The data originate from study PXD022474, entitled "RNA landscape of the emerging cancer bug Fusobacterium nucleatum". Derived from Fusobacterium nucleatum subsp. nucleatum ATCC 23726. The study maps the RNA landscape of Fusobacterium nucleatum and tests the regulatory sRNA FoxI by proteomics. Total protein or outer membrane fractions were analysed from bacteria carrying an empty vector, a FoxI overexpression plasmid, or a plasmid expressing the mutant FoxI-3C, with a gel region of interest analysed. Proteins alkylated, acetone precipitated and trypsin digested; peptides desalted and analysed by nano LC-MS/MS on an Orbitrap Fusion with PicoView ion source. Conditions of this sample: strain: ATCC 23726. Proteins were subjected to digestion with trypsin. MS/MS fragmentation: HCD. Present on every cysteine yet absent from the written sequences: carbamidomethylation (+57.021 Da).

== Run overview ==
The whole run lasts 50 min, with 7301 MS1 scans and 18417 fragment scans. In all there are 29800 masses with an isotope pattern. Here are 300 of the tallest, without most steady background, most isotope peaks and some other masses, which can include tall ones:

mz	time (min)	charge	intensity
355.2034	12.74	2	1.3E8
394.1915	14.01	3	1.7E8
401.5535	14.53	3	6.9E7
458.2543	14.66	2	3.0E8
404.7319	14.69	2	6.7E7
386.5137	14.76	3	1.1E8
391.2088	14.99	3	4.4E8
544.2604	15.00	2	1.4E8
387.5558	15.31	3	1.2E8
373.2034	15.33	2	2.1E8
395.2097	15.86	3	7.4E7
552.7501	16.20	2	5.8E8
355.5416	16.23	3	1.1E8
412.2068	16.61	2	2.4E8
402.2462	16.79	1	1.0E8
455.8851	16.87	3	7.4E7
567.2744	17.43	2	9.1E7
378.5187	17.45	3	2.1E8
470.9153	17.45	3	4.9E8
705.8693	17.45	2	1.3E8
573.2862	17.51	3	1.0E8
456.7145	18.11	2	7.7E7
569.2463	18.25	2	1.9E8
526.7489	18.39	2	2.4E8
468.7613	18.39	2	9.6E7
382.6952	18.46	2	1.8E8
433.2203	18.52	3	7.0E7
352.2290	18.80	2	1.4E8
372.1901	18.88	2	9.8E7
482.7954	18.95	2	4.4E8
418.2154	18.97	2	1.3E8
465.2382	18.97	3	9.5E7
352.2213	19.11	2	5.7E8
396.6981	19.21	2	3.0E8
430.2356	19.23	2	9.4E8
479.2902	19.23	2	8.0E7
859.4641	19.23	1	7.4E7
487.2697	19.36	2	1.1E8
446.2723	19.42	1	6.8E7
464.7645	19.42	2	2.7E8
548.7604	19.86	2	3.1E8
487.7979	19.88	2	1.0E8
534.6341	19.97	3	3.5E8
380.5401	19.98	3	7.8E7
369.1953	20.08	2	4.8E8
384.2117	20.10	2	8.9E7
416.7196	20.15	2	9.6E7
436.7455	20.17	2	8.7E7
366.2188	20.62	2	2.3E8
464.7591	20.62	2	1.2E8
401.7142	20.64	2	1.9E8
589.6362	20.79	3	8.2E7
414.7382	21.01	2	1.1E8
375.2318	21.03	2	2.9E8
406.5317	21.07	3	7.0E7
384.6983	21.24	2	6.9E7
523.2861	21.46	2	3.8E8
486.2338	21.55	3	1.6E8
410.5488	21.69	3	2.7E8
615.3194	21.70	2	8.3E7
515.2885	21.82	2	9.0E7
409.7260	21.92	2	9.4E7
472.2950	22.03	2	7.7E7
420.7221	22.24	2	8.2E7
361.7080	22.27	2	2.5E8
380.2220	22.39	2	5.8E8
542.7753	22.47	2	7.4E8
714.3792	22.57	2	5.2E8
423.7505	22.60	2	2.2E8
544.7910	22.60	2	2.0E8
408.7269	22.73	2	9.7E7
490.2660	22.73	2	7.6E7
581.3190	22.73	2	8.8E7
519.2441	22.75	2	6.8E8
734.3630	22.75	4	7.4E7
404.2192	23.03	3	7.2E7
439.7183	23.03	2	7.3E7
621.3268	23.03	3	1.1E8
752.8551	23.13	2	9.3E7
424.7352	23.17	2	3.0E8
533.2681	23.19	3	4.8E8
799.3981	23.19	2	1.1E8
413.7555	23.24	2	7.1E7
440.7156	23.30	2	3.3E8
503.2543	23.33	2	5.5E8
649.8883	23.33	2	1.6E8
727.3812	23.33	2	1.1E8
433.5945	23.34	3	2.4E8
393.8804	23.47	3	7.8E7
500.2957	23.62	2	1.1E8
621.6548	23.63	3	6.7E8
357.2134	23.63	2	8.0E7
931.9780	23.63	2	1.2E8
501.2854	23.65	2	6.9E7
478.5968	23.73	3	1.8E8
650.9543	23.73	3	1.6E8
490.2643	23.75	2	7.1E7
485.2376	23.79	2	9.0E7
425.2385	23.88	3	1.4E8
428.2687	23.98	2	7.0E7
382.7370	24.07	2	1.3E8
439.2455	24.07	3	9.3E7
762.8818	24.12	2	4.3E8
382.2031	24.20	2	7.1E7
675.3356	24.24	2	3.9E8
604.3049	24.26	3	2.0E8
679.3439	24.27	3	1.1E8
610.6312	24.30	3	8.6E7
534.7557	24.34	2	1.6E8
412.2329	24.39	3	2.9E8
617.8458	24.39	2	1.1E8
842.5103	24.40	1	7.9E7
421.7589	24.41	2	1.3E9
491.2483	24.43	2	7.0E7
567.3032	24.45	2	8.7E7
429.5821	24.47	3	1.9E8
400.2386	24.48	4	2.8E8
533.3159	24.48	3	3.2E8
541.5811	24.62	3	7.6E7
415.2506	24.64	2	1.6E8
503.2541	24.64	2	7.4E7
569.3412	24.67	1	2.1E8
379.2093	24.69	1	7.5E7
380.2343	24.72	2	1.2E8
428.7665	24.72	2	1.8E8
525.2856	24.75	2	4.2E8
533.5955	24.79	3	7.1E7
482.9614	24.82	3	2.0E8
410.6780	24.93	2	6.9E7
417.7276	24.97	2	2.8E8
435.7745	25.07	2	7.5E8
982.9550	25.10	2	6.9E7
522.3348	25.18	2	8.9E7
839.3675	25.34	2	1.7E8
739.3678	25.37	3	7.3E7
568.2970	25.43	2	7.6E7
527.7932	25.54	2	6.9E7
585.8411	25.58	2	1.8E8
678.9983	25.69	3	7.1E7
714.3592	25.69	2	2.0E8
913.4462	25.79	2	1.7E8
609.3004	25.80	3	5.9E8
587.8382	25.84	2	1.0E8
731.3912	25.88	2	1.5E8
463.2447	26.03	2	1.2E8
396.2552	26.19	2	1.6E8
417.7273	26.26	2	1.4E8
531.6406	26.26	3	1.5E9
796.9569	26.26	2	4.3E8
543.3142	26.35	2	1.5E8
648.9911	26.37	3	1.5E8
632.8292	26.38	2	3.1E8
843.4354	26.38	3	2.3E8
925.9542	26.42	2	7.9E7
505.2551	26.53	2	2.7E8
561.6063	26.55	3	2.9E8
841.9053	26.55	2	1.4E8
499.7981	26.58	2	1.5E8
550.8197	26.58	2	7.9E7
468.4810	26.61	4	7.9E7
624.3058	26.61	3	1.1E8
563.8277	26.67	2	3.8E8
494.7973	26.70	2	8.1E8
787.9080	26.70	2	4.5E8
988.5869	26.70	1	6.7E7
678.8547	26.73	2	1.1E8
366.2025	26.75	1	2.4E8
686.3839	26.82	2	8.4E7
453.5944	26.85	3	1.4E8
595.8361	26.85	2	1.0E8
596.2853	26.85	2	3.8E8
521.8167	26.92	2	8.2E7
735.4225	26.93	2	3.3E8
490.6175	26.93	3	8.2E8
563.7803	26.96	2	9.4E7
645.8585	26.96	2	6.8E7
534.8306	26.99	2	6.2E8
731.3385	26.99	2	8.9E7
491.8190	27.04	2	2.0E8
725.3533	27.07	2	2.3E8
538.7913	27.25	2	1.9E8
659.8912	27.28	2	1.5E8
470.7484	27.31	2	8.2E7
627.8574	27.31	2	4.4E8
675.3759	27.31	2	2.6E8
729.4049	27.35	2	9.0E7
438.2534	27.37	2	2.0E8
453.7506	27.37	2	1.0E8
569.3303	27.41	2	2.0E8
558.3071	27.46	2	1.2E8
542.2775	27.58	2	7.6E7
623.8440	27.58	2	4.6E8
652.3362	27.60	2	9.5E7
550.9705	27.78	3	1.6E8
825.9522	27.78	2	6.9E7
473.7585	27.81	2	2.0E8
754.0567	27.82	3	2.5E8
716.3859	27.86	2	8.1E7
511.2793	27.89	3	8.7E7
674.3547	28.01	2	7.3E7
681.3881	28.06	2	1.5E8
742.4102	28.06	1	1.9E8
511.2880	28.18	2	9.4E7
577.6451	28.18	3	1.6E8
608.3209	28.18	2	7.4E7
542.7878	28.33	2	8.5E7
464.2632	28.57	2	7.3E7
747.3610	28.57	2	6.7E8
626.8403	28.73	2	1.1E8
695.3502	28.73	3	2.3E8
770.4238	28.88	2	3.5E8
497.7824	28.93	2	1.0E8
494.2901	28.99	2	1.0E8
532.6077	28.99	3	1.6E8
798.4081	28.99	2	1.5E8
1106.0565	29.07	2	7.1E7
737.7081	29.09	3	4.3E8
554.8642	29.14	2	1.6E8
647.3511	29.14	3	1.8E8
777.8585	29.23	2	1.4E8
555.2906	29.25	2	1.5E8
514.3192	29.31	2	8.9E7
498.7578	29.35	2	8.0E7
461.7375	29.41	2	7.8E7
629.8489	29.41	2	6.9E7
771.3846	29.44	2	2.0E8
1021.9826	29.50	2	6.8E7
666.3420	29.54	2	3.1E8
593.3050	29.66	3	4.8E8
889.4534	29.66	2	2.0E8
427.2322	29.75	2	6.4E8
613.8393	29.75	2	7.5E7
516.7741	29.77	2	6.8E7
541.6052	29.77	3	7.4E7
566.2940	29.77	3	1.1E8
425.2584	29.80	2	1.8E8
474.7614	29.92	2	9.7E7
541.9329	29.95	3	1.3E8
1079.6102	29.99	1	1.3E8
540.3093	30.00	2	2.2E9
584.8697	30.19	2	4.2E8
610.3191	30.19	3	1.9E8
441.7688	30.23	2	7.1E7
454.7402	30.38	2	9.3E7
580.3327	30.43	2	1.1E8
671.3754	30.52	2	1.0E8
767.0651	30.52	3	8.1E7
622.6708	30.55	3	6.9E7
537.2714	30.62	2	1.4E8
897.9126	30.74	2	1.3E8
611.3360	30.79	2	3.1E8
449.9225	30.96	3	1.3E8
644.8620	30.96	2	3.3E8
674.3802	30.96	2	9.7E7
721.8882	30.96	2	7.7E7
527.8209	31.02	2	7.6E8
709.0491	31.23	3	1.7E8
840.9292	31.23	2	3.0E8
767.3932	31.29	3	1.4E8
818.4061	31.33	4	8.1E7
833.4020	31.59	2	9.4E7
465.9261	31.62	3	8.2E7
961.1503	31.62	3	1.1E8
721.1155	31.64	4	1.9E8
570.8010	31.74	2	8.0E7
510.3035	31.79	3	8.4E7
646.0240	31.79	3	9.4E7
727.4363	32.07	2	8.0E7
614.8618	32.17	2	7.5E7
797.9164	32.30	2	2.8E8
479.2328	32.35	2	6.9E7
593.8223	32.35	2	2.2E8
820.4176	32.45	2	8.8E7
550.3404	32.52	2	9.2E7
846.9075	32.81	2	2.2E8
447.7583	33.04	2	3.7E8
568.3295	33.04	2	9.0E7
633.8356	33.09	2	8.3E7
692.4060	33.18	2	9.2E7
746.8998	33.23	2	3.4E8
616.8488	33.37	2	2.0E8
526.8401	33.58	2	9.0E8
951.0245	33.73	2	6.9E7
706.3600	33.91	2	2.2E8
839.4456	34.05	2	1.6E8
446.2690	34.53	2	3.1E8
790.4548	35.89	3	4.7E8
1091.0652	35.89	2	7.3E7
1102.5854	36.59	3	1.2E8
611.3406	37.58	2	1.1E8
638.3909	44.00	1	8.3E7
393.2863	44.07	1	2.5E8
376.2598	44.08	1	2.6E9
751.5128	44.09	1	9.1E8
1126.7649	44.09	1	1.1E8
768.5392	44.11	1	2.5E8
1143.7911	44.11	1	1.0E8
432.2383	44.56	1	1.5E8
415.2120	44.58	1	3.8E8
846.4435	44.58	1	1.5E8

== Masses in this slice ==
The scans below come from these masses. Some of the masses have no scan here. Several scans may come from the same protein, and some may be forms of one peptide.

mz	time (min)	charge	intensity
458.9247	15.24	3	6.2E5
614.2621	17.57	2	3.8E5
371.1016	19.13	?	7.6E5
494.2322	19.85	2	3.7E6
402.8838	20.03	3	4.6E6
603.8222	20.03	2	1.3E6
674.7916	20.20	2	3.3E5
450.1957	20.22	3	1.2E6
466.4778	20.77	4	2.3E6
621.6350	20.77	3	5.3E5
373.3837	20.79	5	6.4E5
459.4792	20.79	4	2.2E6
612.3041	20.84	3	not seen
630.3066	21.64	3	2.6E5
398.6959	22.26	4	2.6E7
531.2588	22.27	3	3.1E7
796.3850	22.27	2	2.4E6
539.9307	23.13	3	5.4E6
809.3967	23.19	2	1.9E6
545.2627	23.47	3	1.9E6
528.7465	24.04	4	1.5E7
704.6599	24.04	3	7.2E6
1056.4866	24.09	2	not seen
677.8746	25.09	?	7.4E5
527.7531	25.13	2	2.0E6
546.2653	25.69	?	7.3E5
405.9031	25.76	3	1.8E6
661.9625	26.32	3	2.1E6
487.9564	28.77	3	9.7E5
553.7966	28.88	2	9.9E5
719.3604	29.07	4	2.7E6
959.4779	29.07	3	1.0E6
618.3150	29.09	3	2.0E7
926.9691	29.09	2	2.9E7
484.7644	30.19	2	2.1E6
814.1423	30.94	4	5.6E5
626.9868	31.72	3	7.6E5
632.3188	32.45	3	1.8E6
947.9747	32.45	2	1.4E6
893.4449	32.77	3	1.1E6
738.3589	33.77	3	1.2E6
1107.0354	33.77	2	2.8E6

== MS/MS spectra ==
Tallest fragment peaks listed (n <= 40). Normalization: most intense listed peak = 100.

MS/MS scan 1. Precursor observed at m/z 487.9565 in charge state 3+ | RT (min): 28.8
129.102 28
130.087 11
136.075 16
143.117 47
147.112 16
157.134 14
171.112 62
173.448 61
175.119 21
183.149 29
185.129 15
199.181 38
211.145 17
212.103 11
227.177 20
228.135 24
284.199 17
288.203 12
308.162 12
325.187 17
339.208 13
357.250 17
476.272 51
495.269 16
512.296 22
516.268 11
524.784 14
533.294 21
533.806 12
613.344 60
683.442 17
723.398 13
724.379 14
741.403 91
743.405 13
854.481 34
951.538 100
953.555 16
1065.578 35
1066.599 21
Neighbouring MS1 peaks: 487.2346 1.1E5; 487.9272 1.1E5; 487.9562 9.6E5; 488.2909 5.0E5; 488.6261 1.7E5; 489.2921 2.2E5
Candidate peptides:
* VALINPLQTSHLR: 99%
Protein: Transposase (HMPREF0397_0023, D5R9Y8)
Fragment annotation:
- y1, 175.119
- y2, 288.203
- y4, 512.296
- y5, 613.344
- y6, 741.403
- y7, 854.481
- y8, 951.538
- y8^2+, 476.272
- y9, 1065.578
- y9^2+, 533.294
- b2, 171.112
- b3, 284.199
- y4-NH3, 495.269
- y6-H2O, 723.398
- y6-NH3, 724.379
- y9-NH3^2+, 524.784
- a2, 143.117
- internal AL-CO, 157.134
- internal PL-CO, 183.149
- internal AL, 185.129
- internal LI-CO, 199.181
- internal PL, 211.145
- internal NP, 212.103
- internal LI, 227.177
- internal IN, 228.135
- internal INP, 325.187

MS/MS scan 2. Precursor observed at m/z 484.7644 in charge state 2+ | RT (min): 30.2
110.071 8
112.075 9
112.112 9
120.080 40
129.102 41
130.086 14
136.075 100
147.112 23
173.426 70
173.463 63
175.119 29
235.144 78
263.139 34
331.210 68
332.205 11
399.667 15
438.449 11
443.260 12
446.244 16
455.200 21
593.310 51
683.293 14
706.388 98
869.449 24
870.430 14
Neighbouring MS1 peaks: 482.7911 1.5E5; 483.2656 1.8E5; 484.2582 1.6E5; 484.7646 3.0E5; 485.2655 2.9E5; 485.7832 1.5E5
Candidate peptides:
* VYLFDGVR: 99%
Protein: Phosphoglucomutase/phosphomannomutase, alpha/beta/alpha domain II (pgm, D5RAG9)
Fragment annotation:
- y1, 175.119
- y3, 331.210
- y4, 446.244
- y5, 593.310
- y6, 706.388
- y7, 869.449
- b2, 263.139
- a2, 235.144
- F immonium, 120.080
- Y immonium, 136.075

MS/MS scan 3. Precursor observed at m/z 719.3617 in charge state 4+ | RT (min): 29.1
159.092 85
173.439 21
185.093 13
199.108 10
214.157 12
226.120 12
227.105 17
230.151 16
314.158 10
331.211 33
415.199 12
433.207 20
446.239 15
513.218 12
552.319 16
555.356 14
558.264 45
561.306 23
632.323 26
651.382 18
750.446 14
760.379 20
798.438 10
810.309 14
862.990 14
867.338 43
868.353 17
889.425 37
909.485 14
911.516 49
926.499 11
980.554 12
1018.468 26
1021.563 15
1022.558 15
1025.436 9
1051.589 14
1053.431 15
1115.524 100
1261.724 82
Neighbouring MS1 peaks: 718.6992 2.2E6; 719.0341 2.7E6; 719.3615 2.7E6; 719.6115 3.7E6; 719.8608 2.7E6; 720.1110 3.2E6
Candidate peptides:
* DKYDAGCGWPSFTKPIATEVVNYKK: 90%
Protein: Multifunctional fusion protein (msrB, D5RDT2)
Fragment annotation:
- y4, 552.319
- y5, 651.382
- y8, 980.554
- y9, 1051.589
- y11, 1261.724
- y15^2+, 862.990
- y16^2+, 911.516
- b7, 810.309
- b8, 867.338
- b2-H2O, 226.120
- b2-NH3, 227.105
- internal PS, 185.093
- internal TK, 230.151
- internal PSFTK, 561.306
- W immonium, 159.092

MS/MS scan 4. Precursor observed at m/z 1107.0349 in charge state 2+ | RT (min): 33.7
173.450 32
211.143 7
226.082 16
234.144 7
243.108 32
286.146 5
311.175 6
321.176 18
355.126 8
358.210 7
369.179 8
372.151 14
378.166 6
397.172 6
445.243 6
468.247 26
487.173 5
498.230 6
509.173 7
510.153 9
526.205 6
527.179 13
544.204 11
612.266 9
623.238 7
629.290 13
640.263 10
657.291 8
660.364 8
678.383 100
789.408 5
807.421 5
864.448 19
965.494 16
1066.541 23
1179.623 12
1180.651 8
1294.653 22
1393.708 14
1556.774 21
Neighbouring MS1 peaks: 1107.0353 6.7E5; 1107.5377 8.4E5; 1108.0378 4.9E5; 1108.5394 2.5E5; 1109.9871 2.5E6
Candidate peptides:
* NQEDGIYVDITTGEPLFSSK: 99%
Protein: Multifunctional fusion protein (msrB, D5RDT2)
Fragment annotation:
- y2, 234.144
- y3, 321.176
- y4, 468.247
- y6, 678.383
- y7, 807.421
- y8, 864.448
- y9, 965.494
- y10, 1066.541
- y11, 1179.623
- y12, 1294.653
- y13, 1393.708
- y14, 1556.774
- b2, 243.108
- b3, 372.151
- b4, 487.173
- b5, 544.204
- b6, 657.291
- y6-H2O, 660.364
- y7-H2O, 789.408
- b2-NH3, 226.082
- b3-NH3, 355.126
- b5-NH3, 527.179
- b6-NH3, 640.263
- a6, 629.290
- internal PL, 211.143
- internal PLF, 358.210
- internal YVD, 378.166
- internal PLFS, 445.243

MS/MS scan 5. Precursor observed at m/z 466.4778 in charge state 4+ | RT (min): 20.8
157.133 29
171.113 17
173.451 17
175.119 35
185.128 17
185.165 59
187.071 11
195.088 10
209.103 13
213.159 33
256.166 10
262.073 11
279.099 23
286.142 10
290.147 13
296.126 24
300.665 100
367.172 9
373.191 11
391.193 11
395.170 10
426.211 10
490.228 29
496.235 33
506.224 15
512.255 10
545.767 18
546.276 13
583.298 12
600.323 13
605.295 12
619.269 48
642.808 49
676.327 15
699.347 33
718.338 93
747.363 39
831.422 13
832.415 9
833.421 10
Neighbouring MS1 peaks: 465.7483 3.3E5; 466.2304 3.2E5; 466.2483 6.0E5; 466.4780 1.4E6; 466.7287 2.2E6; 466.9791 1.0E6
Candidate peptides:
* AGEAHLGHVFEDGPRDR: 99%
Protein: Multifunctional fusion protein (msrB, D5RDT2)
Fragment annotation:
- y1, 175.119
- y2, 290.147
- y5, 600.323
- y5^2+, 300.665
- y8^2+, 496.235
- y9^2+, 545.767
- y11^2+, 642.808
- y12^2+, 699.347
- y13^3+, 512.255
- y5-NH3, 583.298
- y10-H2O^2+, 605.295
- internal GEAH, 395.170
- internal DGPR, 426.211
Looks chimeric with: VLVEAEDR, 2+, precursor 465.75. Ions: b2 213.159, y4 490.228, y5 619.269, y6 718.338, y7 831.422

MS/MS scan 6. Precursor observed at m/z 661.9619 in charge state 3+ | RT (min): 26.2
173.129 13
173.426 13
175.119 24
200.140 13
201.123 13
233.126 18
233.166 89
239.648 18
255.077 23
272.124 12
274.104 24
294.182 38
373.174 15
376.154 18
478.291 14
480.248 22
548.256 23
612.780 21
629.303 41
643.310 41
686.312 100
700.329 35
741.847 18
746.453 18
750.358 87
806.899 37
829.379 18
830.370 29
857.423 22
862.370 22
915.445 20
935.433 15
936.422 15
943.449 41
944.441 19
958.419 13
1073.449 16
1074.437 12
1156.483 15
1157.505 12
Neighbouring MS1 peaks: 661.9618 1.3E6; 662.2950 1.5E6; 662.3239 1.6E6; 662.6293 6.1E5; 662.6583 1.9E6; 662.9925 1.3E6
Candidate peptides:
* FIPYDKM[Oxidation]DEEGYGEFK: 99%
Protein: Multifunctional fusion protein (msrB, D5RDT2)
Fragment annotation:
- y2, 294.182
- y4, 480.248
- y5, 643.310
- y6, 700.329
- y7, 829.379
- y8, 958.419
- y9, 1073.449
- y14^2+, 862.370
- y10-CH4SO, 1156.483
- y14-CH4SO^2+, 830.370
- a2, 233.166
- internal PYD, 376.154

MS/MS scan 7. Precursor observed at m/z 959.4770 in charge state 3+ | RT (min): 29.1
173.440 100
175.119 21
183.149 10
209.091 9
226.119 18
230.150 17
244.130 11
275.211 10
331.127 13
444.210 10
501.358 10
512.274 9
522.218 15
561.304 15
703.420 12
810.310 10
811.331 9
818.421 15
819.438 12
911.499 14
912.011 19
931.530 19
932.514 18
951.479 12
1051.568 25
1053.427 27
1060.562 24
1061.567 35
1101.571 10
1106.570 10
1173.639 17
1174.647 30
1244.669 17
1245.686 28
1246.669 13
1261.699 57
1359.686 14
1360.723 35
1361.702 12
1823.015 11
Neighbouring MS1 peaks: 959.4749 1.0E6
Candidate peptides:
* DKYDAGCGWPSFTKPIATEVVNYKK selected as M+2: 90%
Protein: Multifunctional fusion protein (msrB, D5RDT2)
Fragment annotation:
- y2, 275.211
- y9, 1051.568
- y11, 1261.699
- y16^2+, 911.499
- b2, 244.130
- b4, 522.218
- b7, 810.310
- b9, 1053.427
- y11-NH3, 1244.669
- b2-H2O, 226.119
- internal PIATE, 512.274
- internal PSFTK, 561.304

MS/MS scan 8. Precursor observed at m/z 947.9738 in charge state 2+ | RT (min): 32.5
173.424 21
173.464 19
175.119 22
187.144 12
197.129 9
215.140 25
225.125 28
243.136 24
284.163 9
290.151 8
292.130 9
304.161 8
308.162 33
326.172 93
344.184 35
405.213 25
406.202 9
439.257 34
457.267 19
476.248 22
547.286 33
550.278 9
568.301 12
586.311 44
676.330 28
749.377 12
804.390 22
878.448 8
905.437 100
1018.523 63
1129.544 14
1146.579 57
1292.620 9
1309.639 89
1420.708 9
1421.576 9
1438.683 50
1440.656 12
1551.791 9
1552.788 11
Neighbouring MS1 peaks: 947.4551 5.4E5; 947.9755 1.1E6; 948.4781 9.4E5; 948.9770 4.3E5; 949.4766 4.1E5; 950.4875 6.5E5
Candidate peptides:
* [Acetyl]-LSTLEYQITQEAATER: 90%
Protein: Multifunctional fusion protein (msrB, D5RDT2)
Fragment annotation:
- y1, 175.119
- y2, 304.161
- y3, 405.213
- y4, 476.248
- y5, 547.286
- y6, 676.330
- y7, 804.390
- y8, 905.437
- y9, 1018.523
- y10, 1146.579
- y11, 1309.639
- y12, 1438.683
- y13, 1551.791
- b2, 243.136
- b3, 344.184
- b4, 457.267
- b5, 586.311
- b6, 749.377
- y10-NH3, 1129.544
- y11-NH3, 1292.620
- b2-H2O, 225.125
- b3-H2O, 326.172
- b4-H2O, 439.257
- b5-H2O, 568.301
- a2, 215.140
- internal YQ, 292.130
- internal LEY, 406.202
- y13 13C, 1552.788

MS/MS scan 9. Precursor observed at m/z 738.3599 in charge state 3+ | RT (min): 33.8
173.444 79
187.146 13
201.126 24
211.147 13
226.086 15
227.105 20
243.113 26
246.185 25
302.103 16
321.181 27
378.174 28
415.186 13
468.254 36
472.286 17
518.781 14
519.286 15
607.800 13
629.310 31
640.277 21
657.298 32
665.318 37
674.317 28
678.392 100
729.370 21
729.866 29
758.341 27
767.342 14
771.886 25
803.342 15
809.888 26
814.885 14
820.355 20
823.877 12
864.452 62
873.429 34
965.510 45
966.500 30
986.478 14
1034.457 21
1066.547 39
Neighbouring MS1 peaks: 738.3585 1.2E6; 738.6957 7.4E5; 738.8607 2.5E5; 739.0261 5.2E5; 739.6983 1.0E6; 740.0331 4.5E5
Same neutral mass as scan 4, in a different charge state and at about the same time. Shared peaks include scan 4's b2, b6, y3, y4, y6, y8, y9 and y10.
Candidate peptides:
* NQEDGIYVDITTGEPLFSSK: 90%
Protein: Multifunctional fusion protein (msrB, D5RDT2)
Fragment annotation:
- y3, 321.181
- y4, 468.254
- y6, 678.392
- y8, 864.452
- y9, 965.510
- y10, 1066.547
- b2, 243.113
- b6, 657.298
- b7, 820.355
- b9, 1034.457
- b2-NH3, 226.086
- b6-NH3, 640.277
- b7-NH3, 803.342
- internal EDG, 302.103
- internal YVD, 378.174
- internal EDGI, 415.186

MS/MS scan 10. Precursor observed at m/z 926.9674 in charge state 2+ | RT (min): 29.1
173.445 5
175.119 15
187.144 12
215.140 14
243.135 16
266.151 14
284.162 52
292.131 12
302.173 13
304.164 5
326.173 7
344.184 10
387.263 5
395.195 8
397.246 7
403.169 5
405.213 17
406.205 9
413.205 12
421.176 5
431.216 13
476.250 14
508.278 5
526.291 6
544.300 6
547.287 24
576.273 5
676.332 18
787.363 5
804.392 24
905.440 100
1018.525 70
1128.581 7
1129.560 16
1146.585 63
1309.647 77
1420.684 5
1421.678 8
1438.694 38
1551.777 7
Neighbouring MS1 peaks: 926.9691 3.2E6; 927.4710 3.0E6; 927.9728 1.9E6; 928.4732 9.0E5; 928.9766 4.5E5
Against scan 8, this peptide measures about 42.01 Da lighter. The peaks in common include scan 8's y6, y7, y8, y9, y10, y11, y12 and y13. Moved by the same mass: that scan's b3 to 302.173, b5 to 544.300.
Candidate peptides:
* LSTLEYQITQEAATER: 99%
Protein: Multifunctional fusion protein (msrB, D5RDT2)
Fragment annotation:
- y1, 175.119
- y2, 304.164
- y3, 405.213
- y4, 476.250
- y5, 547.287
- y6, 676.332
- y7, 804.392
- y8, 905.440
- y9, 1018.525
- y10, 1146.585
- y11, 1309.647
- y12, 1438.694
- y13, 1551.777
- b3, 302.173
- b5, 544.300
- y7-NH3, 787.363
- y10-H2O, 1128.581
- y10-NH3, 1129.560
- y12-H2O, 1420.684
- y12-NH3, 1421.678
- b3-H2O, 284.162
- b4-H2O, 397.246
- b5-H2O, 526.291
- internal TL-CO, 187.144
- internal TL, 215.140
- internal LE, 243.135
- internal YQ, 292.131
- internal TLE-H2O, 326.173
- internal TLE, 344.184
- internal EYQ, 421.176
- internal STLE, 431.216

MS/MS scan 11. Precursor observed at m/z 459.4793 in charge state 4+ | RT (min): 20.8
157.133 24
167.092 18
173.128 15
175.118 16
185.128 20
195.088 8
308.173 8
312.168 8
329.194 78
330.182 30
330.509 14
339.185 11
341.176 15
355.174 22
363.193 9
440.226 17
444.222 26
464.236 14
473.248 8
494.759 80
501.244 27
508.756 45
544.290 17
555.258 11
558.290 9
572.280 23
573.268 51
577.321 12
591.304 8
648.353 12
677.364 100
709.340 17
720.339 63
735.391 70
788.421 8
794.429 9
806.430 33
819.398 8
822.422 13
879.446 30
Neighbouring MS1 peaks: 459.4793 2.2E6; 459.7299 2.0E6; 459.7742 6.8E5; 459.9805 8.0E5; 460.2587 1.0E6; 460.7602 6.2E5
Candidate peptides:
* SRAGEAHLGHVFEDGPR: 99%
Protein: Multifunctional fusion protein (msrB, D5RDT2)
Fragment annotation:
- y1, 175.118
- y3, 329.194
- y4, 444.222
- y5, 573.268
- y6, 720.339
- y7, 819.398
- b5, 501.244
- b6, 572.280
- b7, 709.340
- b7^2+, 355.174
- b8, 822.422
- b9, 879.446
- b9^2+, 440.226
- b10^2+, 508.756
- b11^2+, 558.290
- y3-NH3, 312.168
- b6-NH3, 555.258
- a5, 473.248
- a8, 794.429
- internal GH-CO, 167.092
- internal GH, 195.088
- internal HLG, 308.173

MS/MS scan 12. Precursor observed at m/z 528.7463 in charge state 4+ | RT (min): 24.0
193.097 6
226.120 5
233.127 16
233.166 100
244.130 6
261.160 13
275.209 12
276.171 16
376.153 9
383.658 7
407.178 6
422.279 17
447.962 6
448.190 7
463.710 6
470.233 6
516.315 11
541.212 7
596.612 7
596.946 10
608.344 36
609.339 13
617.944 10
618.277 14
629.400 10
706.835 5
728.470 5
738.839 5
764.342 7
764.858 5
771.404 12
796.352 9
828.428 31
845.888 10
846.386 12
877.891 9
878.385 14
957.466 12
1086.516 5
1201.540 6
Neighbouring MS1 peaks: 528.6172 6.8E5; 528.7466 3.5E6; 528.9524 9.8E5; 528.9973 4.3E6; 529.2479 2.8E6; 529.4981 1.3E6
Relative to scan 6, this peptide measures about 128.09 Da heavier. Moved by the same mass: scan 6's y2 to 422.279 (y3 here), y4 to 608.344 (y5 here), y5 to 771.404 (y6 here), y6 to 828.428 (y7 here), y7 to 957.466 (y8 here).
Candidate peptides:
* FIPYDKM[Oxidation]DEEGYGEFKK: 99%
Protein: Multifunctional fusion protein (msrB, D5RDT2)
Fragment annotation:
- y2, 275.209
- y3, 422.279
- y5, 608.344
- y6, 771.404
- y7, 828.428
- y8, 957.466
- y9, 1086.516
- y10, 1201.540
- y12^2+, 738.839
- y13^2+, 796.352
- y14^2+, 877.891
- y15^3+, 617.944
- y15^4+, 463.710
- b2, 261.160
- y8-H2O^2+, 470.233
- y12-CH4SO^2+, 706.835
- y14-CH4SO^2+, 845.888
- a2, 233.166
- internal DK, 244.130
- internal FK, 276.171
- internal PYD, 376.153
- y15^3+ 13C, 618.277
- y14-CH4SO^2+ 13C, 846.386
- y14^2+ 13C, 878.385

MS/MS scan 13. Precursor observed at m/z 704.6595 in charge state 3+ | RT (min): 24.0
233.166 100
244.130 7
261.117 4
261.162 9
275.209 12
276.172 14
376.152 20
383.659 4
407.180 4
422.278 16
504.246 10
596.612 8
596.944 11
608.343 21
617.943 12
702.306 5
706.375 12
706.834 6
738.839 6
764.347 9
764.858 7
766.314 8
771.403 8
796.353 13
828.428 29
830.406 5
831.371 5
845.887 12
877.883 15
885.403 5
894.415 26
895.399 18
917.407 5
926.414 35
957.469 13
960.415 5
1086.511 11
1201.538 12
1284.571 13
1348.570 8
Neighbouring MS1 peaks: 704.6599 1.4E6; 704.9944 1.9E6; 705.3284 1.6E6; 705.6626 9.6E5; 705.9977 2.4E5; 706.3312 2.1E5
The same neutral mass as scan 12, at another charge and at about the same time. Shared peaks include that scan's y7, y8, y9, y10, y12^2+, y13^2+, y14^2+ and y15^3+.
Candidate peptides:
* FIPYDKM[Oxidation]DEEGYGEFKK: 99%
Protein: Multifunctional fusion protein (msrB, D5RDT2)
Fragment annotation:
- y2, 275.209
- y3, 422.278
- y5, 608.343
- y6, 771.403
- y7, 828.428
- y8, 957.469
- y9, 1086.511
- y10, 1201.538
- y11, 1348.570
- y12^2+, 738.839
- y13^2+, 796.353
- y14^2+, 877.883
- y15^2+, 926.414
- y15^3+, 617.943
- b2, 261.162
- y11-CH4SO, 1284.571
- y14-CH4SO^2+, 845.887
- y15-H2O^2+, 917.407
- b7-NH3, 894.415
- a2, 233.166
- internal DK, 244.130
- internal FK, 276.172
- internal PYD, 376.152
- internal PYDK, 504.246
- internal PYDKM[Oxidation]D, 766.314

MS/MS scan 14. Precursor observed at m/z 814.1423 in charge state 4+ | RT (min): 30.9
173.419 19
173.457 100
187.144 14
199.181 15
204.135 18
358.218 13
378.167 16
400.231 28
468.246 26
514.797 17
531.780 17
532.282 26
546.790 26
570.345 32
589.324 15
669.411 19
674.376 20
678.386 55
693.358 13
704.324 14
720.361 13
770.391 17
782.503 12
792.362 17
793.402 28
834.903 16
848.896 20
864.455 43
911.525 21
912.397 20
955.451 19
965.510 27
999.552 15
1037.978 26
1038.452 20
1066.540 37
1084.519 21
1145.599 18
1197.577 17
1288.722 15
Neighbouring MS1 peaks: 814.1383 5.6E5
Candidate peptides:
* AFTHEYYKNQEDGIYVDITTGEPLFSSK selected as M+1: 90%
Protein: Multifunctional fusion protein (msrB, D5RDT2)
Fragment annotation:
- y4, 468.246
- y6, 678.386
- y8, 864.455
- y9, 965.510
- y10, 1066.540
- b7, 912.397
- b13^2+, 792.362
- b14^2+, 848.896
- y14-NH3^2+, 770.391
- internal PLF, 358.218
- internal YVD, 378.167
- internal PLFSS, 532.282

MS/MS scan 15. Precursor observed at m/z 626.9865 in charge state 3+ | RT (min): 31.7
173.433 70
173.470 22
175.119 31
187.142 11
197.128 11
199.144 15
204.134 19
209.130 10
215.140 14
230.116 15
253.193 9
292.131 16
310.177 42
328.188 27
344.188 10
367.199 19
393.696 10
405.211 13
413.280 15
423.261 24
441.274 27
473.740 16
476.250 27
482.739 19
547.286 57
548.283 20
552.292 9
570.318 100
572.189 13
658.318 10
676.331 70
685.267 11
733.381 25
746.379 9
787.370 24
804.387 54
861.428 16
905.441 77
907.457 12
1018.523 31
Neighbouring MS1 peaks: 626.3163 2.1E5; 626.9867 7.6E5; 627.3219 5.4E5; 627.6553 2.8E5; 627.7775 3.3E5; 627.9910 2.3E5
Relative to scan 10, the neutral mass is about 26.02 Da heavier. Shared peaks include that scan's y1, y3, y4, y5, y6, y7, y8 and y9. Shifted by that mass: that scan's b3 to 328.188, b5 to 570.318.
Candidate peptides:
* [Delta:H(2)C(2)]-LSTLEYQITQEAATER: 90%
Protein: Multifunctional fusion protein (msrB, D5RDT2)
Fragment annotation:
- y1, 175.119
- y3, 405.211
- y4, 476.250
- y5, 547.286
- y6, 676.331
- y7, 804.387
- y8, 905.441
- y9, 1018.523
- b3, 328.188
- b4, 441.274
- b5, 570.318
- b6, 733.381
- y4-NH3^2+, 230.116
- y6-H2O, 658.318
- y7-NH3, 787.370
- y7-H2O^2+, 393.696
- b2-H2O, 209.130
- b3-H2O, 310.177
- b4-H2O, 423.261
- a2, 199.144
- a4, 413.280
- internal TL-H2O, 197.128
- internal TL, 215.140
- internal YQ, 292.131

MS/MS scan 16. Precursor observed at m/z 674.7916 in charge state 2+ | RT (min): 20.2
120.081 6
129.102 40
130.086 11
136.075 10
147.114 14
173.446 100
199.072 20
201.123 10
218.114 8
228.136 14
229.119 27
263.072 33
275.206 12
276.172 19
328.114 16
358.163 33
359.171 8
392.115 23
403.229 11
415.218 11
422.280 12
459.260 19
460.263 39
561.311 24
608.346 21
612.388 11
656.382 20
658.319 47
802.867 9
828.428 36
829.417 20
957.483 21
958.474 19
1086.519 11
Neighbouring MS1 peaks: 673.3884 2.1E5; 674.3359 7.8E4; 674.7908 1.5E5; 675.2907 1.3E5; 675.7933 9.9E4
Relative to scan 12, this peptide measures about 763.39 Da lighter. Recurring here: scan 12's y2, y3, y5, y7, y8 and y9.
Candidate peptides:
* M[Oxidation]DEEGYGEFKK: 99%
Protein: Multifunctional fusion protein (msrB, D5RDT2)
Fragment annotation:
- y1, 147.114
- y2, 275.206
- y3, 422.280
- y5, 608.346
- y7, 828.428
- y8, 957.483
- y9, 1086.519
- b2, 263.072
- b3, 392.115
- y1-H2O, 129.102
- y1-NH3, 130.086
- b2-CH4SO, 199.072
- b3-CH4SO, 328.114
- F immonium, 120.081
- Y immonium, 136.075

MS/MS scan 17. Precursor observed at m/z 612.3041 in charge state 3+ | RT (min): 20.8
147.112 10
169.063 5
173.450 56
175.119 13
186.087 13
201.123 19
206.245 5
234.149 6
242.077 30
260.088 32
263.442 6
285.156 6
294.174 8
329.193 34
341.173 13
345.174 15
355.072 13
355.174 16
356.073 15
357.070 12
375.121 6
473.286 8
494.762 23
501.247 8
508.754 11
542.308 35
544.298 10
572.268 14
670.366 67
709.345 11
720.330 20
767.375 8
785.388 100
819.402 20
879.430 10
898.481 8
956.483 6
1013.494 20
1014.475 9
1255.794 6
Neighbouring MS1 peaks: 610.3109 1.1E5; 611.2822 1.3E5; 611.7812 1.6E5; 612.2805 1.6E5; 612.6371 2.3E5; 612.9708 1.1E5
The same neutral mass as scan 11, in a different charge state and at about the same time. Recurring here: scan 11's b7, b7^2+, b9, b10^2+, y1, y3, y6 and y7.
Candidate peptides:
* SRAGEAHLGHVFEDGPR: 99%
Protein: Multifunctional fusion protein (msrB, D5RDT2)
Fragment annotation:
- y1, 175.119
- y3, 329.193
- y6, 720.330
- y7, 819.402
- y9, 1013.494
- b5, 501.247
- b6, 572.268
- b7, 709.345
- b7^2+, 355.174
- b9, 879.430
- b10^2+, 508.754

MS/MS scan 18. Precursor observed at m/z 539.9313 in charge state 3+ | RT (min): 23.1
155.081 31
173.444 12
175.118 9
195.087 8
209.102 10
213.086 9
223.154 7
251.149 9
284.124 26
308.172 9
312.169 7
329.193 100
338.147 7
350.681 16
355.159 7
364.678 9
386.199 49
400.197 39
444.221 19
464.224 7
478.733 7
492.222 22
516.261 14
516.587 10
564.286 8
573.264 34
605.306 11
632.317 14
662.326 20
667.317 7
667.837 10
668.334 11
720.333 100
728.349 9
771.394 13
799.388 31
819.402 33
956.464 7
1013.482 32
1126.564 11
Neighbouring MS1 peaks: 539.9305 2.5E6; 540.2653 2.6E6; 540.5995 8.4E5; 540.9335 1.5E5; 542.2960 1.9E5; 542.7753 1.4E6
Compared with scan 11, this peptide measures about 217.12 Da lighter. Recurring here: scan 11's y1, y3, y4, y5, y6 and y7. Moved by the same mass: scan 11's b5 to 284.124 (b3 here), b6 to 355.159 (b4 here), b7 to 492.222 (b5 here), b8 to 605.306 (b6 here), b9 to 662.326 (b7 here).
Candidate peptides:
* [Delta:H(2)C(2)]-AGEAHLGHVFEDGPR: 85%
Protein: Multifunctional fusion protein (msrB, D5RDT2)
Fragment annotation:
- y1, 175.118
- y3, 329.193
- y4, 444.221
- y5, 573.264
- y6, 720.333
- y7, 819.402
- y8, 956.464
- y8^2+, 478.733
- y9, 1013.482
- y10, 1126.564
- y11^2+, 632.317
- y12^2+, 667.837
- b2, 155.081
- b3, 284.124
- b4, 355.159
- b5, 492.222
- b6, 605.306
- b7, 662.326
- b8, 799.388
- b8^2+, 400.197
- y3-NH3, 312.169
- a5, 464.224
- a8, 771.394
- internal GH, 195.087
- internal AH, 209.102
- internal HL-CO, 223.154
- internal HL, 251.149
- internal HLG, 308.172
- internal EAH, 338.147
- y12^2+ 13C, 668.334

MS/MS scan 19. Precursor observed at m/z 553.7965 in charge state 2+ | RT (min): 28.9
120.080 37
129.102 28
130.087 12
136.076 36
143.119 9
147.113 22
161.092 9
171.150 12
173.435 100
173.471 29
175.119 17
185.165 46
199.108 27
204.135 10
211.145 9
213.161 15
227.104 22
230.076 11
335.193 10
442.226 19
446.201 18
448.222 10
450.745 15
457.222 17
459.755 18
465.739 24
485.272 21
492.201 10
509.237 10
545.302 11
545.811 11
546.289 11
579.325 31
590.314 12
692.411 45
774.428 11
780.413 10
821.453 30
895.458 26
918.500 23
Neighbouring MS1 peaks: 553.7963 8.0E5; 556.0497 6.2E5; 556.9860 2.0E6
Candidate peptides:
* STPELSFAVR: 90%
Protein: Phosphoglucomutase/phosphomannomutase, alpha/beta/alpha domain II (pgm, D5RAG9)
Fragment annotation:
- y1, 175.119
- y5, 579.325
- y6, 692.411
- y7, 821.453
- y8, 918.500
- y8^2+, 459.755
- y8-H2O^2+, 450.745
- a2, 161.092
- F immonium, 120.080

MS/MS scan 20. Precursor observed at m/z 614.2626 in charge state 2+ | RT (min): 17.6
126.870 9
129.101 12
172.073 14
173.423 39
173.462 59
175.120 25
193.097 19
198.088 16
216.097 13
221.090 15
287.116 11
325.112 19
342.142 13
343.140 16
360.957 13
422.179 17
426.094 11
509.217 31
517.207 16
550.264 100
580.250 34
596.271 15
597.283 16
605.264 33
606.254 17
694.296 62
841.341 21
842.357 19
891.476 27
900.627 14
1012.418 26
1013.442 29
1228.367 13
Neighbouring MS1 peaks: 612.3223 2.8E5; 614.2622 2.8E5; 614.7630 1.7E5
Candidate peptides:
* QSGNFNASSCR: 99%
Protein: Transposase (HMPREF0397_0023, D5R9Y8)
Fragment annotation:
- y1, 175.120
- y3, 422.179
- y4, 509.217
- y5, 580.250
- y6, 694.296
- y9, 1012.418
- b2, 216.097
- b2-H2O, 198.088
- b5-NH3, 517.207
- precursor-H2O^2+, 605.264

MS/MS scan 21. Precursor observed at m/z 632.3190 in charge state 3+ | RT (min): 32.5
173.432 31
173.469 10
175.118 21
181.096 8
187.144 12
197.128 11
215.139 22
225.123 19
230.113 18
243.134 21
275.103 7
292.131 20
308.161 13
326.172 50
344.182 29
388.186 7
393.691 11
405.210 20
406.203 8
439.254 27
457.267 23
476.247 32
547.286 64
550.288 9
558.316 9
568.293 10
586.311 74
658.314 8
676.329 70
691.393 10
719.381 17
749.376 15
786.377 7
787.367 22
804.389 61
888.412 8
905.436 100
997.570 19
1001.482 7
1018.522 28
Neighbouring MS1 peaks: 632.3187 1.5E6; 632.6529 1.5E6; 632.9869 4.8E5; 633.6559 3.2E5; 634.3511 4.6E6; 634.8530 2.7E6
Same neutral mass as scan 8, in a different charge state and at about the same time. Shared peaks include scan 8's y1, y3, y4, y5, y6, y7, y8 and y9.
Candidate peptides:
* [Acetyl]-LSTLEYQITQEAATER: 90%
Protein: Multifunctional fusion protein (msrB, D5RDT2)
Fragment annotation:
- y1, 175.118
- y3, 405.210
- y4, 476.247
- y5, 547.286
- y6, 676.329
- y7, 804.389
- y8, 905.436
- y9, 1018.522
- b2, 243.134
- b3, 344.182
- b4, 457.267
- b5, 586.311
- b6, 749.376
- y3-NH3, 388.186
- y4-NH3^2+, 230.113
- y6-H2O, 658.314
- y7-H2O, 786.377
- y7-NH3, 787.367
- y7-H2O^2+, 393.691
- y8-NH3, 888.412
- b2-H2O, 225.123
- b3-H2O, 326.172
- b4-H2O, 439.254
- a2, 215.139
- a5, 558.316
- internal YQ, 292.131

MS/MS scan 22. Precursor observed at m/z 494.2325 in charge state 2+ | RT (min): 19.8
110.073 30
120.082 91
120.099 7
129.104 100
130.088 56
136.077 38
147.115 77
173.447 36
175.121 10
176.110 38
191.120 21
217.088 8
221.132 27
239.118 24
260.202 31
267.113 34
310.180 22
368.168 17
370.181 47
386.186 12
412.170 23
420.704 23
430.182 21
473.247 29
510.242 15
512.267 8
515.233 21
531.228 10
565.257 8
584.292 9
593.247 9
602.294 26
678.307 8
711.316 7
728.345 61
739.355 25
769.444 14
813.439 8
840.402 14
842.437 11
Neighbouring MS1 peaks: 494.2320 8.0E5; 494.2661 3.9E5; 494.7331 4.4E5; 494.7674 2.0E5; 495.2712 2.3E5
Candidate peptides:
* FTHEYYK: 99%
Protein: Multifunctional fusion protein (msrB, D5RDT2)
Fragment annotation:
- y1, 147.115
- y2, 310.180
- y3, 473.247
- y4, 602.294
- y5, 739.355
- y5^2+, 370.181
- y6, 840.402
- y6^2+, 420.704
- b3, 386.186
- b4, 515.233
- b5, 678.307
- y1-H2O, 129.104
- y1-NH3, 130.088
- a2, 221.132
- internal TH, 239.118
- internal HE, 267.113
- internal HEY-H2O, 412.170
- internal HEY, 430.182
- internal THEY, 531.228
- internal HEYY, 593.247
- H immonium, 110.073
- F immonium, 120.082
- Y immonium, 136.077

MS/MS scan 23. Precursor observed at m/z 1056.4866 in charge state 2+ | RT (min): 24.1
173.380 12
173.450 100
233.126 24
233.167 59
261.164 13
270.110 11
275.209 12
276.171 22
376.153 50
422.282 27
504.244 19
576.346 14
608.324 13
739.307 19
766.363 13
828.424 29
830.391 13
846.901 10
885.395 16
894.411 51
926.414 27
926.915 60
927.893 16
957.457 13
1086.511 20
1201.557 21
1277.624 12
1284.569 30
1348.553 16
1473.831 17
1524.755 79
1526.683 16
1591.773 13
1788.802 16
Same neutral mass as scan 13, at another charge and at about the same time. The peaks in common include that scan's y2, y3, y7, y8, y9, y10, y11 and y15^2+.
Candidate peptides:
* FIPYDKM[Oxidation]DEEGYGEFKK: 99%
Protein: Multifunctional fusion protein (msrB, D5RDT2)
Fragment annotation:
- y2, 275.209
- y3, 422.282
- y7, 828.424
- y8, 957.457
- y9, 1086.511
- y10, 1201.557
- y11, 1348.553
- y15^2+, 926.414
- b2, 261.164
- b10, 1284.569
- b7-NH3, 894.411
- a2, 233.167
- internal PYD, 376.153
- internal PYDK, 504.244

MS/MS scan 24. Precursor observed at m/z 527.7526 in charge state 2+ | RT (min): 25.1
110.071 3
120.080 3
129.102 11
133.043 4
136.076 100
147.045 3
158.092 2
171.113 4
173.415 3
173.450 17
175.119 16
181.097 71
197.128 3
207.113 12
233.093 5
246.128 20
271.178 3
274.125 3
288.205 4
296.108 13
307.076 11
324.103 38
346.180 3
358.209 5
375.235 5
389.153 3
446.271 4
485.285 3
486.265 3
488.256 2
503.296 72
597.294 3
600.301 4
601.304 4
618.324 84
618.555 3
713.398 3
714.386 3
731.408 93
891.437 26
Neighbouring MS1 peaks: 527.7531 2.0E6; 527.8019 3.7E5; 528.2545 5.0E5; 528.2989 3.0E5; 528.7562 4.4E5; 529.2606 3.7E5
Candidate peptides:
* YCIN[Deamidated]GASLR: 99%
Protein: Multifunctional fusion protein (msrB, D5RDT2)
Fragment annotation:
- y1, 175.119
- y2, 288.205
- y3, 375.235
- y4, 446.271
- y5, 503.296
- y6, 618.324
- y7, 731.408
- y8, 891.437
- b2, 324.103
- y1-NH3, 158.092
- y2-NH3, 271.178
- y3-NH3, 358.209
- y5-H2O, 485.285
- y5-NH3, 486.265
- y7-H2O, 713.398
- y7-NH3, 714.386
- a2, 296.108
- internal CI-CO, 246.128
- internal CI, 274.125
- internal CIN[Deamidated], 389.153
- C(cam) immonium, 133.043
- Y immonium, 136.076

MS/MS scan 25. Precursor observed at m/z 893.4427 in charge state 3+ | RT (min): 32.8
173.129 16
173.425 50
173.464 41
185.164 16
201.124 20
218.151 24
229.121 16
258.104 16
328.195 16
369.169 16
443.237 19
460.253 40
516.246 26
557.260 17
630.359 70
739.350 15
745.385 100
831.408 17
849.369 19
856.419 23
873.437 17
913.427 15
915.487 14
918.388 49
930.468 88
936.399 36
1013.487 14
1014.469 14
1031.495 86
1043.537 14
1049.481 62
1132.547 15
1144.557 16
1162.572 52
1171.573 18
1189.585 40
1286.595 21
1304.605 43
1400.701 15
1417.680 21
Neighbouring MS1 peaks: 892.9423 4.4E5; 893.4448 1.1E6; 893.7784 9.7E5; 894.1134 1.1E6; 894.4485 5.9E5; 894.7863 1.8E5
Candidate peptides: none found

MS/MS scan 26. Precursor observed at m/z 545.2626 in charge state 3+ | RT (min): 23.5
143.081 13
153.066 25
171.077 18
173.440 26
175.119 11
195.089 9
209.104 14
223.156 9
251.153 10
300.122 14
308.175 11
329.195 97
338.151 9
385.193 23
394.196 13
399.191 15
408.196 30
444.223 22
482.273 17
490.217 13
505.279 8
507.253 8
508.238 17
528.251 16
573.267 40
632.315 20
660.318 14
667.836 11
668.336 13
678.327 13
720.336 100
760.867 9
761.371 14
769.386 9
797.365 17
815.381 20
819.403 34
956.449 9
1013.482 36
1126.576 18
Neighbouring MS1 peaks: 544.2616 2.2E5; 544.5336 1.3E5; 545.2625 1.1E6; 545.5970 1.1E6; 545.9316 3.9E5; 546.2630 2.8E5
Relative to scan 18, this peptide measures about 15.99 Da heavier. Shared peaks include that scan's y5, y6, y7, y8, y9, y10, y11^2+ and y12^2+. Shifted by that mass, divided by the ion's charge: scan 18's b2 to 171.077, b3 to 300.122, b7 to 678.327, b8 to 815.381, b8^2+ to 408.196.
Candidate peptides:
* [Acetyl]-AGEAHLGHVFEDGPR: 90%
Protein: Multifunctional fusion protein (msrB, D5RDT2)
Fragment annotation:
- y1, 175.119
- y3, 329.195
- y4, 444.223
- y5, 573.267
- y6, 720.336
- y7, 819.403
- y8, 956.449
- y9, 1013.482
- y9^2+, 507.253
- y10, 1126.576
- y11^2+, 632.315
- y12^2+, 667.836
- y14^2+, 760.867
- b2, 171.077
- b3, 300.122
- b7, 678.327
- b8, 815.381
- b8^2+, 408.196
- b2-H2O, 153.066
- b7-H2O, 660.318
- b8-H2O, 797.365
- b8-H2O^2+, 399.191
- a2, 143.081
- internal GH, 195.089
- internal AH, 209.104
- internal HL-CO, 223.156
- internal HL, 251.153
- internal HLG, 308.175
- y12^2+ 13C, 668.336
- y14^2+ 13C, 761.371

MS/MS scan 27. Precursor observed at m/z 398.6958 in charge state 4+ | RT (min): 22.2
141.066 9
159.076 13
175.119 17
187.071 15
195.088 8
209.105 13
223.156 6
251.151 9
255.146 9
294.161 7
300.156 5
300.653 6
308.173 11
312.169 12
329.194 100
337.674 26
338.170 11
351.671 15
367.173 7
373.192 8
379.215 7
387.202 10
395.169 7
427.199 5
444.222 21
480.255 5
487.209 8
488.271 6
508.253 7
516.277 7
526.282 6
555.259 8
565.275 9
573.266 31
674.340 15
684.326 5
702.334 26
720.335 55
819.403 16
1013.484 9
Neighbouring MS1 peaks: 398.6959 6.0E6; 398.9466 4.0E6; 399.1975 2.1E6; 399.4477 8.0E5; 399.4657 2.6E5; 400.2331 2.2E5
Compared with scan 18, the neutral mass is about 26.02 Da lighter. Recurring here: scan 18's y1, y3, y4, y5, y6, y7 and y9.
Candidate peptides:
* AGEAHLGHVFEDGPR: 99%
Protein: Multifunctional fusion protein (msrB, D5RDT2)
Fragment annotation:
- y1, 175.119
- y3, 329.194
- y4, 444.222
- y5, 573.266
- y6, 720.335
- y7, 819.403
- y9, 1013.484
- y2-NH3, 255.146
- y3-NH3, 312.169
- y4-NH3, 427.199
- y5-H2O, 555.259
- internal GE-CO, 159.076
- internal GE, 187.071
- internal GH, 195.088
- internal AH, 209.105
- internal HL-CO, 223.156
- internal HL, 251.151
- internal HLG, 308.173
- internal GEAH, 395.169

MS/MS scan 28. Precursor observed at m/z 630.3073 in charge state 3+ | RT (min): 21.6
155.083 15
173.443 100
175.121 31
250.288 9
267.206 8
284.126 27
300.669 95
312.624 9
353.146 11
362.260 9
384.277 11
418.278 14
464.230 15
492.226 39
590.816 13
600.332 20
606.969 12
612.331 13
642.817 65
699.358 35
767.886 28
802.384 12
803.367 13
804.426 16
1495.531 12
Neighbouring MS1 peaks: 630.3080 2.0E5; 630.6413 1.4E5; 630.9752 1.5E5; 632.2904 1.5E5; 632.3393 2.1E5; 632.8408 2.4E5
Candidate peptides:
* [Delta:H(2)C(2)]-AGEAHLGHVFEDGPRDR: 40%
Protein: Multifunctional fusion protein (msrB, D5RDT2), if the peptide is right
Fragment annotation:
- y1, 175.121
- y5, 600.332
- y5^2+, 300.669
- y11^2+, 642.817
- y12^2+, 699.358
- y13^2+, 767.886
- b2, 155.083
- b3, 284.126
- b5, 492.226
- a5, 464.230

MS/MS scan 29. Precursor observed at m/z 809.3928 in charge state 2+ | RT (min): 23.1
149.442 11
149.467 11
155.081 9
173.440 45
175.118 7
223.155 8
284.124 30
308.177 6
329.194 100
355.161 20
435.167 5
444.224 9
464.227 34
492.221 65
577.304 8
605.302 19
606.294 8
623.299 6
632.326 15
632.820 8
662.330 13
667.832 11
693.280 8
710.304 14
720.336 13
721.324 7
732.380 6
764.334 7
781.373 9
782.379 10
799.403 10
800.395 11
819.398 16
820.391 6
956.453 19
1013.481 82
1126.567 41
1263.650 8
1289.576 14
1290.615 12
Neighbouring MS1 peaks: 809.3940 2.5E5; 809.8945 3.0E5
Same neutral mass as scan 18, at another charge and at about the same time. Shared peaks include that scan's y4, y6, y7, y8, y9, y10, y11^2+ and y12^2+.
Candidate peptides:
* [Delta:H(2)C(2)]-AGEAHLGHVFEDGPR: 85%
Protein: Multifunctional fusion protein (msrB, D5RDT2)
Fragment annotation:
- y1, 175.118
- y3, 329.194
- y4, 444.224
- y6, 720.336
- y7, 819.398
- y8, 956.453
- y9, 1013.481
- y10, 1126.567
- y11^2+, 632.326
- y12^2+, 667.832
- b2, 155.081
- b3, 284.124
- b4, 355.161
- b5, 492.221
- b6, 605.302
- b7, 662.330
- b12, 1289.576
- y11-H2O^2+, 623.299
- b8-H2O, 781.373
- a5, 464.227
- precursor-H2O^2+, 800.395

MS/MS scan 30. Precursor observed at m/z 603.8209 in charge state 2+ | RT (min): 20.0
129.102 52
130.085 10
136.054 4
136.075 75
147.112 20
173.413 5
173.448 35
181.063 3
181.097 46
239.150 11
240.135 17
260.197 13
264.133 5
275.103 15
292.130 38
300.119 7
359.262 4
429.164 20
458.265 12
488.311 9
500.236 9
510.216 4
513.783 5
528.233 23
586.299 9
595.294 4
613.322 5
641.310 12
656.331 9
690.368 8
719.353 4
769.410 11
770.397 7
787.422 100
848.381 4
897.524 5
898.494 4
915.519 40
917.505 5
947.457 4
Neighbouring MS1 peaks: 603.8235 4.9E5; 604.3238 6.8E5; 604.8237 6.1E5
Candidate peptides:
* YQKPSDEVLK: 99%
Protein: Multifunctional fusion protein (msrB, D5RDT2)
Fragment annotation:
- y1, 147.112
- y2, 260.197
- y3, 359.262
- y4, 488.311
- y6, 690.368
- y7, 787.422
- y8, 915.519
- y8^2+, 458.265
- b2, 292.130
- b7, 848.381
- b8, 947.457
- y1-H2O, 129.102
- y1-NH3, 130.085
- y7-H2O, 769.410
- y7-NH3, 770.397
- y8-NH3, 898.494
- y9-NH3^2+, 513.783
- b2-NH3, 275.103
- b5-H2O, 586.299
- a2, 264.133
- internal PSD, 300.119
- internal PSDE, 429.164
- internal PSDEV, 528.233
- Y immonium, 136.075

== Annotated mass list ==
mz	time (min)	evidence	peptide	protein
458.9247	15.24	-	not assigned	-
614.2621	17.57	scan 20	QSGNFNASSCR	Transposase (D5R9Y8)
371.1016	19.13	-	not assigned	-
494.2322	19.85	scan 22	FTHEYYK	msrB
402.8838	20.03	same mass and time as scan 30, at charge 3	YQKPSDEVLK	msrB
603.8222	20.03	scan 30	YQKPSDEVLK	msrB
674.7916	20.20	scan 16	M[Oxidation]DEEGYGEFKK	msrB
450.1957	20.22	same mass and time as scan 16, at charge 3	M[Oxidation]DEEGYGEFKK	msrB
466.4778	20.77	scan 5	AGEAHLGHVFEDGPRDR	msrB
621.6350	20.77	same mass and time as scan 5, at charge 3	AGEAHLGHVFEDGPRDR	msrB
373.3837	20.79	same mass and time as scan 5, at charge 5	AGEAHLGHVFEDGPRDR	msrB
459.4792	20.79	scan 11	SRAGEAHLGHVFEDGPR	msrB
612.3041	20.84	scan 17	SRAGEAHLGHVFEDGPR	msrB
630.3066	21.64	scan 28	[Delta:H(2)C(2)]-AGEAHLGHVFEDGPRDR (only a guess)	msrB, if the peptide is right
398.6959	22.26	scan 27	AGEAHLGHVFEDGPR	msrB
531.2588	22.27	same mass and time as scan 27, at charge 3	AGEAHLGHVFEDGPR	msrB
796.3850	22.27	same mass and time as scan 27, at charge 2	AGEAHLGHVFEDGPR	msrB
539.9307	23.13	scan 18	[Delta:H(2)C(2)]-AGEAHLGHVFEDGPR	msrB
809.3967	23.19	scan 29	[Delta:H(2)C(2)]-AGEAHLGHVFEDGPR	msrB
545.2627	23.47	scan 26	[Acetyl]-AGEAHLGHVFEDGPR	msrB
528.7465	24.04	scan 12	FIPYDKM[Oxidation]DEEGYGEFKK	msrB
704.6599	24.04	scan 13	FIPYDKM[Oxidation]DEEGYGEFKK	msrB
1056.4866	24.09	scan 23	FIPYDKM[Oxidation]DEEGYGEFKK	msrB
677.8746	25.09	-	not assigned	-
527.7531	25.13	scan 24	YCIN[Deamidated]GASLR	msrB
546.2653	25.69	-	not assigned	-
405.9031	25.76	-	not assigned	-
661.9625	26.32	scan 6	FIPYDKM[Oxidation]DEEGYGEFK	msrB
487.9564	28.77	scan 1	VALINPLQTSHLR	Transposase (D5R9Y8)
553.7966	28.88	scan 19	STPELSFAVR	pgm
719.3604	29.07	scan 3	DKYDAGCGWPSFTKPIATEVVNYKK	msrB
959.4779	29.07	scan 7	DKYDAGCGWPSFTKPIATEVVNYKK selected as M+2	msrB
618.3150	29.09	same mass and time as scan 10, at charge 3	LSTLEYQITQEAATER	msrB
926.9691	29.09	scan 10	LSTLEYQITQEAATER	msrB
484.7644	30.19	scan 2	VYLFDGVR	pgm
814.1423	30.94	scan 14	AFTHEYYKNQEDGIYVDITTGEPLFSSK selected as M+1	msrB
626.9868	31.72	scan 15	[Delta:H(2)C(2)]-LSTLEYQITQEAATER	msrB
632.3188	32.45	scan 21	[Acetyl]-LSTLEYQITQEAATER	msrB
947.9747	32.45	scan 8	[Acetyl]-LSTLEYQITQEAATER	msrB
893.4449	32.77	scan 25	not assigned	-
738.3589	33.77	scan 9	NQEDGIYVDITTGEPLFSSK	msrB
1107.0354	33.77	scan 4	NQEDGIYVDITTGEPLFSSK	msrB

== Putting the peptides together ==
- Scans 1 and 20: 2 peptides of Transposase (HMPREF0397_0023, D5R9Y8). These scans cover residues 79-91 and 309-319 of its 391 residues.
- Scans 2 and 19: 2 peptides of Phosphoglucomutase/phosphomannomutase, alpha/beta/alpha domain II (pgm, D5RAG9). These scans cover residues 134-151 of its 580 residues.
- Scans 3, 4, 5, 6, 7, 8, 9, 10, 11, 12, 13, 14, 15, 16, 17, 18, 21, 22, 23, 24, 26, 27, 29 and 30: 13 peptides of Multifunctional fusion protein (msrB, D5RDT2). These scans cover residues 350-359, 362-430, 443-461 and 466-491 of its 494 residues. Scan 28 may belong here too.